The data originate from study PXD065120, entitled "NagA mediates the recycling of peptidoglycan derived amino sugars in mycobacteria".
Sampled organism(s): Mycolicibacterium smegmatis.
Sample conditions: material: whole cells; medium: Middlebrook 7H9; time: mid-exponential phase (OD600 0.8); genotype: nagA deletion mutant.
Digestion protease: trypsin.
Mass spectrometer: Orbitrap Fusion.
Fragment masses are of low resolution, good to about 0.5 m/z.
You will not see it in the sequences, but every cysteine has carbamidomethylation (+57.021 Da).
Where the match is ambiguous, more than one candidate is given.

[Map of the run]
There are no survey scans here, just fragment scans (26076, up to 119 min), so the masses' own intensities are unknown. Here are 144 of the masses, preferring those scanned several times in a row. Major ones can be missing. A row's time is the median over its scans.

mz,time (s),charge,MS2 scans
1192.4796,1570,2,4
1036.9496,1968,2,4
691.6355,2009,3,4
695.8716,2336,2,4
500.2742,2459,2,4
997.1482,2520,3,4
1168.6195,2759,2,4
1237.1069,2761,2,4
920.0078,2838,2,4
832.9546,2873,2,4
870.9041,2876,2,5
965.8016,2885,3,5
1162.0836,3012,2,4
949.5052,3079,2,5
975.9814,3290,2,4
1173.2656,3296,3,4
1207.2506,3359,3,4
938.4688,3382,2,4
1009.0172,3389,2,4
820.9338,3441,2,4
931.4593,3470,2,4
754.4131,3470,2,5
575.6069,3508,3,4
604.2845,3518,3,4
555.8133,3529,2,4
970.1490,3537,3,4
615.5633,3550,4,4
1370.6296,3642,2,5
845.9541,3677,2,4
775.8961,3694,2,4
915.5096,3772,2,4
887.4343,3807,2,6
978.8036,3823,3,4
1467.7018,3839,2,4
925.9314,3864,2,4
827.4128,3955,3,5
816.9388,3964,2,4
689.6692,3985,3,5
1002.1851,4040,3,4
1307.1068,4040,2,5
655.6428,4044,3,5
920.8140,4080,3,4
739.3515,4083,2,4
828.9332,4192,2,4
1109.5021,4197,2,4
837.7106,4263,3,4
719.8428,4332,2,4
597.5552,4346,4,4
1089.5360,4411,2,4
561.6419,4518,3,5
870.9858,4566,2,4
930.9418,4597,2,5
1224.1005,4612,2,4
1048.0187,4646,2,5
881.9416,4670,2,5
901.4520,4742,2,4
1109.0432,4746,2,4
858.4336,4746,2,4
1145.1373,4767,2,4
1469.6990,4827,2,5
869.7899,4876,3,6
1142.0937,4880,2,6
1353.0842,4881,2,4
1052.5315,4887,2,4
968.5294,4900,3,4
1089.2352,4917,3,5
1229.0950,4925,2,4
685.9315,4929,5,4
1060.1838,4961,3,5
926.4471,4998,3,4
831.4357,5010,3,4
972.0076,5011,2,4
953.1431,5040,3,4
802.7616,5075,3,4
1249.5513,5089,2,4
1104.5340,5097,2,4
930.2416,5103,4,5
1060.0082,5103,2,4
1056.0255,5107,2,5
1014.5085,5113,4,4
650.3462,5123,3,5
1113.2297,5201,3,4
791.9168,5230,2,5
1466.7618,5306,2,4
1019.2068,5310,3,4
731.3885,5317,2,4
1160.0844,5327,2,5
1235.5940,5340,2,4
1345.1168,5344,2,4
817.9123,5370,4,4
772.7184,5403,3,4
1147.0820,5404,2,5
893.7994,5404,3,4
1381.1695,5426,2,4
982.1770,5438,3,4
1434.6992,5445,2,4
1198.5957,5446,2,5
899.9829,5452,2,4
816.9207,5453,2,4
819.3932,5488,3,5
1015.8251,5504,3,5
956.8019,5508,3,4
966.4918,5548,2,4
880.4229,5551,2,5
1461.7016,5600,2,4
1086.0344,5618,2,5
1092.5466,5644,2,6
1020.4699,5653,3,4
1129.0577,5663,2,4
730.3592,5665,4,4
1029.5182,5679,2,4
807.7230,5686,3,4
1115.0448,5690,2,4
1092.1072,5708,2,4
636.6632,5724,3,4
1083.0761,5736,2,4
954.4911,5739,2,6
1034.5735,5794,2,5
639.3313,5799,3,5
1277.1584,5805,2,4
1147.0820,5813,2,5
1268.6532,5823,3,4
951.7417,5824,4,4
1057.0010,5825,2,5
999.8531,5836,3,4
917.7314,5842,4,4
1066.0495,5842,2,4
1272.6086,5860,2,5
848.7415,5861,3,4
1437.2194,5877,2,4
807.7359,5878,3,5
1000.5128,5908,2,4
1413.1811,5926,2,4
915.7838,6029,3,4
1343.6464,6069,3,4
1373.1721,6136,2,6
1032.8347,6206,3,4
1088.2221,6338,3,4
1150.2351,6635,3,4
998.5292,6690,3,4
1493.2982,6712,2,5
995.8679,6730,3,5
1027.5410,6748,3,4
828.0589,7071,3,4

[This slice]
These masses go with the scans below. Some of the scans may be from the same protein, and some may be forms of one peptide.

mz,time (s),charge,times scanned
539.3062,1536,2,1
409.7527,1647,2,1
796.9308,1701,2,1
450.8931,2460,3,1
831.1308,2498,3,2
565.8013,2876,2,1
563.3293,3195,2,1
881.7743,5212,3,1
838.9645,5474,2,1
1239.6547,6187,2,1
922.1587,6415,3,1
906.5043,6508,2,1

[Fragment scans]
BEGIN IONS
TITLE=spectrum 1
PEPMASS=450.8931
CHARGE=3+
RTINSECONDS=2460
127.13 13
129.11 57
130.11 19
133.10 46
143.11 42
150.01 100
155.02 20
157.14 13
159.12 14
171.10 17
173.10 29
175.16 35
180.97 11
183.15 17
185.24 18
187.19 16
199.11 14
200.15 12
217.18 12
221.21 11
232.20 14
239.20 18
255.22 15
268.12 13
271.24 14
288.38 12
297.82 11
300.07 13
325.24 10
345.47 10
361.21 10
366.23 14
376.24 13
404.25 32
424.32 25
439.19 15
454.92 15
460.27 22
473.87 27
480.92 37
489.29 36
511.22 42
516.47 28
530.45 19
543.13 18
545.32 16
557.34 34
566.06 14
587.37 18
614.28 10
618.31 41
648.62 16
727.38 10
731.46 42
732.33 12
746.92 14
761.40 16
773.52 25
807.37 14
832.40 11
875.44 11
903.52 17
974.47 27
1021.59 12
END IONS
Assigned peaks:
  175.16 y1 +R
  288.38 y2 +L
  460.27 y4 +GD
  903.52 y8
  157.14 y1-H2O
  155.02 b2-NH3
Top candidate: NGFESIDKGDLR
Estimated confidence: 90%
Protein: assimilatory sulfite reductase (ferredoxin) (MSMEI_4414, I7FQ98)

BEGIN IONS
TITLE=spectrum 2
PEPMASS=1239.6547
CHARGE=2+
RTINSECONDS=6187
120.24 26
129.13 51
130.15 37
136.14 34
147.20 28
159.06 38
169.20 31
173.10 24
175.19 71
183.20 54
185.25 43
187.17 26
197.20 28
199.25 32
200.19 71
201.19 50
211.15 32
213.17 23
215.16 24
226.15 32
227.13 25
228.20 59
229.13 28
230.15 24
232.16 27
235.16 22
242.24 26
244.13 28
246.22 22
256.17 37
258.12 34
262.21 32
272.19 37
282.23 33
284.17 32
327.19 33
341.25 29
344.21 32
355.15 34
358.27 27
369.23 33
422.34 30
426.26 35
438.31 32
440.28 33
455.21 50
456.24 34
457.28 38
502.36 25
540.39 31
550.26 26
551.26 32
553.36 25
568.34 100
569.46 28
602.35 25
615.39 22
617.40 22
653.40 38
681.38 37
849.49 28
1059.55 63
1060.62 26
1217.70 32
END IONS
Assigned peaks:
  175.19 y1 +R
  246.22 y2 +A
  602.35 y5 +LNE
  849.49 y7 +SC
  1059.55 y9 +PL
  1217.70 y11 +SA
  211.15 b2 +LP
  282.23 b3 +A
  369.23 b4 +S
  440.28 b5 +A
  568.34 b6 +Q
  681.38 b7 +L
  228.20 y2-H2O
  358.27 y3-NH3
  422.34 b5-H2O
  550.26 b6-H2O
  551.26 b6-NH3
  183.20 a2
  341.25 a4
  653.40 a7
  569.46 b6 iso1
  1060.62 y9 iso1
Top candidate: LPASAQLPLAEGLSAPLSCLNEAR
Estimated confidence: 99%
Protein: Acyl CoA dehydrogenase (MSMEI_6506, I7GBF0)

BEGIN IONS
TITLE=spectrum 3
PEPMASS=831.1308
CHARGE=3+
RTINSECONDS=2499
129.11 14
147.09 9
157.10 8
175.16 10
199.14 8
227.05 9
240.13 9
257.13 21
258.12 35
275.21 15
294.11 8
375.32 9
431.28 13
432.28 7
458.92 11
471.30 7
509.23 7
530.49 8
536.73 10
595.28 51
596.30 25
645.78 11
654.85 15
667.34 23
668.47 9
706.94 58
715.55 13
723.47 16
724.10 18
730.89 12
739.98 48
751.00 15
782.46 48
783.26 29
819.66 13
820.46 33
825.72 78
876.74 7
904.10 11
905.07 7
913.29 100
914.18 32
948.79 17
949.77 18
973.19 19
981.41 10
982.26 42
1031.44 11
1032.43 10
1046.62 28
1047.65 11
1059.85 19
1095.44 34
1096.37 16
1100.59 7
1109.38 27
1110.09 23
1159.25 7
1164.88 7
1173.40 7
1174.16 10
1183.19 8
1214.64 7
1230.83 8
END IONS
Assigned peaks:
  147.09 y1 +K
  275.21 y2 +Q
  431.28 y4 +GV
  667.34 y6 +HV
  782.46 y7 +D
  723.47 y13²⁺
  595.28 b5
  375.32 b7²⁺ +GP
  820.46 b8 +A
  1046.62 b10 +PE
  913.29 b17²⁺
  981.41 b18²⁺ +H
  654.85 b18³⁺
  1031.44 b19²⁺ +V
  1059.85 b20²⁺ +G
  706.94 b20³⁺
  1109.38 b21²⁺ +V
  739.98 b21³⁺
  1173.40 b22²⁺ +Q
  257.13 y2-H2O
  258.12 y2-NH3
  1159.25 y22-H2O²⁺
  904.10 b17-H2O²⁺
  1214.64 a12
  129.11 a1 or y1-H2O
  596.30 b5 iso1
  668.47 y6 iso1
  783.26 y7 iso1
  1047.65 b10 iso1
Top candidate: RPLIDGPAPEPVTRPIDHVGVQK
Estimated confidence: 99%
Protein: assimilatory sulfite reductase (ferredoxin) (MSMEI_4414, I7FQ98)

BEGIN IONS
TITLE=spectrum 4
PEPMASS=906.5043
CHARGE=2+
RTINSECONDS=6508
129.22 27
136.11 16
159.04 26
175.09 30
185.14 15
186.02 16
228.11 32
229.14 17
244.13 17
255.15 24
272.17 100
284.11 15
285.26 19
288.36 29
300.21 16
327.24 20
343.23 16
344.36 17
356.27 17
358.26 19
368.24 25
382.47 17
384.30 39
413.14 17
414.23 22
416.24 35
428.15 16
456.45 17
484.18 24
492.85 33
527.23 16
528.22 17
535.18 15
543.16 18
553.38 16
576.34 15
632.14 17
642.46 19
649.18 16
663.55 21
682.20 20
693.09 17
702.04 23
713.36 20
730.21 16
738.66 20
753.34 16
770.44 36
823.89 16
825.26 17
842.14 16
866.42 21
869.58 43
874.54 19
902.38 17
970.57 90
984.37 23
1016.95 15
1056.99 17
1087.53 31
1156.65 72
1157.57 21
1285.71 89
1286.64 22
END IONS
Assigned peaks:
  175.09 y1 +R
  416.24 y3 +QL
  642.46 y5 +LL
  770.44 y6 +Q
  869.58 y7 +V
  970.57 y8 +T
  1156.65 y9 +W
  1285.71 y10 +E
  228.11 b3 +GGL
  414.23 b5 +AD
  527.23 b6 +I
  159.04 W immonium
  1157.57 y9 iso1
  1286.64 y10 iso1
Top candidate: GGLADIEWTVQLLQLR
Estimated confidence: 99%
Protein: Bifunctional glutamine synthetase adenylyltransferase/adenylyl-removing enzyme (glnE, A0R082)

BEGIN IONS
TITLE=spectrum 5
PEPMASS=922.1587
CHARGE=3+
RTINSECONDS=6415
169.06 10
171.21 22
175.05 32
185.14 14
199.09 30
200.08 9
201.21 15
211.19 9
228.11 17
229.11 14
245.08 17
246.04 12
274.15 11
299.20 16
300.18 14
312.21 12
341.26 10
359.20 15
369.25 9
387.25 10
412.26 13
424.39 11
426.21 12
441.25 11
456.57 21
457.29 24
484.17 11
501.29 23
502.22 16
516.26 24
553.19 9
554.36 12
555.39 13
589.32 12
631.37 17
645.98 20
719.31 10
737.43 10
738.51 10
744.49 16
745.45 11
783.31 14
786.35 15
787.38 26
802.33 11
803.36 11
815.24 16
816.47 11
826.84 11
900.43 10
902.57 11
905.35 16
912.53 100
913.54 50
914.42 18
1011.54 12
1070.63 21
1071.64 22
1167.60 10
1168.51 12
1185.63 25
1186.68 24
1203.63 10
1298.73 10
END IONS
Assigned peaks:
  175.05 y1 +R
  274.15 y2 +V
  387.25 y3 +I
  516.26 y4 +E
  631.37 y5 +D
  744.49 y6 +I
  912.53 y8 +PA
  1070.63 y10 +GT
  1185.63 y11 +D
  1298.73 y12 +I
  199.09 b2 +VV
  312.21 b3 +L
  553.19 b6 +GSP
  737.43 b8 +LA
  1167.60 y11-H2O
  1168.51 y11-NH3
  171.21 a2
  369.25 b4 or y3-H2O
  913.54 y8 iso1
  1186.68 y11 iso1
Top candidate: VVLGSPLAGESLDEVIDGTPAIDEIVR
Estimated confidence: 99%
Protein: assimilatory sulfite reductase (ferredoxin) (MSMEI_4414, I7FQ98)

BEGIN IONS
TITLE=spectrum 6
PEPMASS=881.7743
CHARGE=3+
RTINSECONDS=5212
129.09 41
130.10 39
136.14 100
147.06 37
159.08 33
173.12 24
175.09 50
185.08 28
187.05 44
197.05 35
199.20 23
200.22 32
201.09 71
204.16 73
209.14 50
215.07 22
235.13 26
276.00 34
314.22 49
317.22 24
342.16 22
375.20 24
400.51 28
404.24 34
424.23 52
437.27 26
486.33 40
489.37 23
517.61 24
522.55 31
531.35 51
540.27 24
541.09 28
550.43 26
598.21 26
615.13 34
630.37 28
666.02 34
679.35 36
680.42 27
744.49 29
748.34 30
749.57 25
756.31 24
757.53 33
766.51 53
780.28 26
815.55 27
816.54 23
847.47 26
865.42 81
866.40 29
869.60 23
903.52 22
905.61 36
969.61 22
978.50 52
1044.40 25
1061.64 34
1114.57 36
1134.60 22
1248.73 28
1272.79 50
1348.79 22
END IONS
Assigned peaks:
  147.06 y1 +K
  204.16 y2 +G
  317.22 y3 +I
  159.08 y3²⁺
  404.24 y4 +S
  630.37 y6 +LL
  1114.57 y10
  1272.79 y12 +GT
  522.55 y14³⁺ +YE
  209.14 b2 +HA
  437.27 b4 +NN
  276.00 b5²⁺ +L
  679.35 b6 +E
  865.42 b8 +SV
  978.50 b9 +L
  540.27 b10²⁺ +T
  129.09 y1-H2O
  748.34 b7-H2O
  847.47 b8-H2O
  756.31 b14-H2O²⁺
  136.14 Y immonium
  866.40 b8 iso1
Top candidate: HANNLESVLTYEGTSEMHLLSIGK
Estimated confidence: 99%
Protein: Acyl CoA dehydrogenase (MSMEI_6506, I7GBF0)

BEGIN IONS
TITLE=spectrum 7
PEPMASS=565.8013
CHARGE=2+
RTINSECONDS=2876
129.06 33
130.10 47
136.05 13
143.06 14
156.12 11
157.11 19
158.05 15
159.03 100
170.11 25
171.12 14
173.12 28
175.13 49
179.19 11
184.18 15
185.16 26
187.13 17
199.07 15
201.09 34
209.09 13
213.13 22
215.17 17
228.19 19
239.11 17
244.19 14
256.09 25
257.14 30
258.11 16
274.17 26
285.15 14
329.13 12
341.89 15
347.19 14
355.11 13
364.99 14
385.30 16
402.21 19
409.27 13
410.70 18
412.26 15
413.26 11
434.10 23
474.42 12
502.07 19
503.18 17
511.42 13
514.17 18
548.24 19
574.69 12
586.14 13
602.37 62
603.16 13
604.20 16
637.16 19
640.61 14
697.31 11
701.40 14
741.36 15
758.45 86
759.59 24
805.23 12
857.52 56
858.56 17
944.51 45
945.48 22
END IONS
Assigned peaks:
  175.13 y1 +R
  602.37 y5
  701.40 y6 +V
  758.45 y7 +G
  857.52 y8 +V
  944.51 y9 +S
  157.11 y1-H2O
  385.30 y3-NH3
  256.09 b2-H2O
  355.11 b3-H2O
  412.26 b4-H2O
  274.17 b2 or y2
  402.21 y3 or a4
  759.59 y7 iso1
  858.56 y8 iso1
  945.48 y9 iso1
Top candidate: WSVGVAEQVR
Estimated confidence: 99%
Protein: Bifunctional glutamine synthetase adenylyltransferase/adenylyl-removing enzyme (glnE, A0R082)

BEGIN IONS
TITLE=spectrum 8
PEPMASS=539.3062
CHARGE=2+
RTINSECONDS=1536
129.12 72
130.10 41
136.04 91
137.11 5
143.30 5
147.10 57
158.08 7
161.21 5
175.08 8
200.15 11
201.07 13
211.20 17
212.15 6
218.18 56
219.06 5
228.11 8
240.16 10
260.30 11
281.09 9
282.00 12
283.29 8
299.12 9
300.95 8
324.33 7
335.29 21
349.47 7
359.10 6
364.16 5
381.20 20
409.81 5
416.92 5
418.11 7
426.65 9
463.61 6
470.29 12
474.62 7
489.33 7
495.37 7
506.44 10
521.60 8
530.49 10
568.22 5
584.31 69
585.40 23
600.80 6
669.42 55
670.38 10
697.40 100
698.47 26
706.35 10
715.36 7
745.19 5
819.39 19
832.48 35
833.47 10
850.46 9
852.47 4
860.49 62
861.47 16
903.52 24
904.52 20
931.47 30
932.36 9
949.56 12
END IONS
Assigned peaks:
  147.10 y1 +K
  218.18 y2 +A
  381.20 y3 +Y
  850.46 y7
  228.11 b2 +AR
  470.29 b4 +IE
  584.31 b5 +N
  697.40 b6 +I
  860.49 b7 +Y
  931.47 b8 +A
  129.12 y1-H2O
  201.07 y2-NH3
  364.16 y3-NH3
  211.20 b2-NH3
  324.33 b3-NH3
  903.52 a8
  200.15 a2 or y2-H2O
  530.49 p-H2O²⁺
  136.04 Y immonium
  585.40 b5 iso1
  698.47 b6 iso1
  861.47 b7 iso1
  932.36 b8 iso1
Top candidate: ARIENIYAK
Estimated confidence: 99%
Protein: assimilatory sulfite reductase (ferredoxin) (MSMEI_4414, I7FQ98)

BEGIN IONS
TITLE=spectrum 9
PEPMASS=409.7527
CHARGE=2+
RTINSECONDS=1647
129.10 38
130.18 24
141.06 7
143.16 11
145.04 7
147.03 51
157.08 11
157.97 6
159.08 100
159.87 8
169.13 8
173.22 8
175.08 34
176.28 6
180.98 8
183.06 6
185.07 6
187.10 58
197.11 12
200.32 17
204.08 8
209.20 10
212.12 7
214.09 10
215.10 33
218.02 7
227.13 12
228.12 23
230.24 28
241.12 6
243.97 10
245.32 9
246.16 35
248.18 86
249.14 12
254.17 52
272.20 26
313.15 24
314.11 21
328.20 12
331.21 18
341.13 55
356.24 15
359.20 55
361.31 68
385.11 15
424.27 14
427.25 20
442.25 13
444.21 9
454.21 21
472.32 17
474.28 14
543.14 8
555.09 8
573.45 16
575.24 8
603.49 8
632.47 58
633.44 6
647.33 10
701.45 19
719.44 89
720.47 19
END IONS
Assigned peaks:
  147.03 y1 +K
  248.18 y2 +T
  361.31 y3 +L
  474.28 y4 +I
  632.47 y6 +GT
  719.44 y7 +S
  187.10 b2 +VS
  129.10 y1-H2O
  701.45 y7-H2O
  169.13 b2-H2O
  159.08 a2
  633.44 y6 iso1
  720.47 y7 iso1
Top candidate: VSGTILTK
Estimated confidence: 99%
Protein: assimilatory sulfite reductase (ferredoxin) (MSMEI_4414, I7FQ98)

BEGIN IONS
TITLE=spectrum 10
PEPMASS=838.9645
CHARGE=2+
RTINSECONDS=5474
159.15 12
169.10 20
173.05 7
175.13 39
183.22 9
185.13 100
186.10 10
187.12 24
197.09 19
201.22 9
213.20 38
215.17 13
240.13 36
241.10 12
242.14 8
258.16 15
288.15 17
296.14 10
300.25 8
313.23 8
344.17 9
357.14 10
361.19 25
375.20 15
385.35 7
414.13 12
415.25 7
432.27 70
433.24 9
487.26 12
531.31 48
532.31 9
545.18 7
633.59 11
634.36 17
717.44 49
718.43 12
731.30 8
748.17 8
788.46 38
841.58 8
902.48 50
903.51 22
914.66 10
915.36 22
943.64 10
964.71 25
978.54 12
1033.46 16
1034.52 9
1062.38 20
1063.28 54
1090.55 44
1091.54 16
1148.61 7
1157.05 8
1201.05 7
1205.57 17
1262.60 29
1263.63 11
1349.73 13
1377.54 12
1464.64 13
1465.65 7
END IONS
Assigned peaks:
  175.13 y1 +R
  288.15 y2 +L
  978.54 y8
  1148.61 y10 +GI
  1349.73 y13 +GGS
  788.46 y15²⁺ +LL
  215.17 b2 +TL
  1205.57 b12
  197.09 b2-H2O
  187.12 a2
  300.25 a3
  357.14 a4
  414.13 a5
Top candidate: TLLGGSGITLEYSPLR
Estimated confidence: 90%
Protein: Acyl CoA dehydrogenase (MSMEI_6506, I7GBF0)

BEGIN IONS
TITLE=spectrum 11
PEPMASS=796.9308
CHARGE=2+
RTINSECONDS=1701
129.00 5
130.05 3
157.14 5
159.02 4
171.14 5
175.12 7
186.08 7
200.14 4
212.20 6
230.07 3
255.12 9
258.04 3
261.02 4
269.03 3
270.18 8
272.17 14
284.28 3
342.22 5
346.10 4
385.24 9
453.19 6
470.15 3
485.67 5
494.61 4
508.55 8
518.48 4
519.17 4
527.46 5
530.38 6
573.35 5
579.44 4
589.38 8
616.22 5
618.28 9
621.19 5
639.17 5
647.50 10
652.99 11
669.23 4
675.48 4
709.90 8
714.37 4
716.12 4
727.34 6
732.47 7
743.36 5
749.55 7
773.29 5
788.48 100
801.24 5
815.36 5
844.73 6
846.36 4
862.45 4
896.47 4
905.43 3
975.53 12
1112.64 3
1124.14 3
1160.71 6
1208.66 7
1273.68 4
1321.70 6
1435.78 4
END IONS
Assigned peaks:
  175.12 y1 +R
  272.17 y2 +P
  385.24 y3 +L
  749.55 y6 +YSN
  975.53 y8 +PE
  1160.71 y10 +GK
  1273.68 y11 +I
  618.28 b5
  1208.66 b10
  1321.70 b11 +L
  157.14 y1-H2O
  255.12 y2-NH3
  732.47 y6-NH3
  709.90 b12²⁺ or y12-H2O²⁺
Top candidate: RYIGKPEYSNLPR
Estimated confidence: 99%
Protein: assimilatory sulfite reductase (ferredoxin) (MSMEI_4414, I7FQ98)

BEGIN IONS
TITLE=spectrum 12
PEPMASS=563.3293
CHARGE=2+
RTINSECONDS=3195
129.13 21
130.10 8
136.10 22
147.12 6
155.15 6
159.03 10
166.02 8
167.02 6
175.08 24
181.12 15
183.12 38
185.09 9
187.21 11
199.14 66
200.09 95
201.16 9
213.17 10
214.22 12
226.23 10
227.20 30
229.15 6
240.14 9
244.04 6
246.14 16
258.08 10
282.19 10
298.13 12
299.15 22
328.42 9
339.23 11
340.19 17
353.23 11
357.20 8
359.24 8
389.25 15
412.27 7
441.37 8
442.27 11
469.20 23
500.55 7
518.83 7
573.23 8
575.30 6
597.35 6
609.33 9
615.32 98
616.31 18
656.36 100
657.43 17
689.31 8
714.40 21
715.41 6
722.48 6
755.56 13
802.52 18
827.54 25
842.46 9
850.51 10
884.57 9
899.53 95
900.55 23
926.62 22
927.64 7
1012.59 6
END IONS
Assigned peaks:
  147.12 y1 +K
  389.25 y3 +LE
  615.32 y5 +PE
  714.40 y6 +V
  827.54 y7 +L
  926.62 y8 +V
  200.09 b2 +AQ
  299.15 b3 +V
  412.27 b4 +L
  850.51 b8
  129.13 y1-H2O
  597.35 y5-H2O
  518.83 y9-H2O²⁺
  183.12 b2-NH3
  282.19 b3-NH3
  616.31 y5 iso1
  715.41 y6 iso1
  927.64 y8 iso1
Top candidate: AQVLVPELEK
Estimated confidence: 99%
Protein: assimilatory sulfite reductase (ferredoxin) (MSMEI_4414, I7FQ98)

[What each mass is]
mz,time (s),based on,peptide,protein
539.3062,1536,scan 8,ARIENIYAK,assimilatory sulfite reductase (ferredoxin) (I7FQ98)
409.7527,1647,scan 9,VSGTILTK,assimilatory sulfite reductase (ferredoxin) (I7FQ98)
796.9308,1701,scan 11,RYIGKPEYSNLPR,assimilatory sulfite reductase (ferredoxin) (I7FQ98)
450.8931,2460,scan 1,NGFESIDKGDLR,assimilatory sulfite reductase (ferredoxin) (I7FQ98)
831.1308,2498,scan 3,RPLIDGPAPEPVTRPIDHVGVQK,assimilatory sulfite reductase (ferredoxin) (I7FQ98)
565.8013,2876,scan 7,WSVGVAEQVR,glnE
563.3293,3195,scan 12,AQVLVPELEK,assimilatory sulfite reductase (ferredoxin) (I7FQ98)
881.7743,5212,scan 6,HANNLESVLTYEGTSEMHLLSIGK,Acyl CoA dehydrogenase (I7GBF0)
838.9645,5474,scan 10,TLLGGSGITLEYSPLR,Acyl CoA dehydrogenase (I7GBF0)
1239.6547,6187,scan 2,LPASAQLPLAEGLSAPLSCLNEAR,Acyl CoA dehydrogenase (I7GBF0)
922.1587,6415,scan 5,VVLGSPLAGESLDEVIDGTPAIDEIVR,assimilatory sulfite reductase (ferredoxin) (I7FQ98)
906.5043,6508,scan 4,GGLADIEWTVQLLQLR,glnE

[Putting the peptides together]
- Scans 1, 3, 5, 8, 9, 11 and 12: 7 peptides of assimilatory sulfite reductase (ferredoxin) (MSMEI_4414, I7FQ98). These scans cover residues 55-75, 182-221, 329-351, 368-375 and 449-458 of its 569 residues.
- Scans 2, 6 and 10: 3 peptides of Acyl CoA dehydrogenase (MSMEI_6506, I7GBF0). These scans cover residues 232-255 and 348-387 of its 397 residues.
- Scans 4 and 7: 2 peptides of Bifunctional glutamine synthetase adenylyltransferase/adenylyl-removing enzyme (glnE, A0R082). These scans cover residues 756-765 and 880-895 of its 999 residues.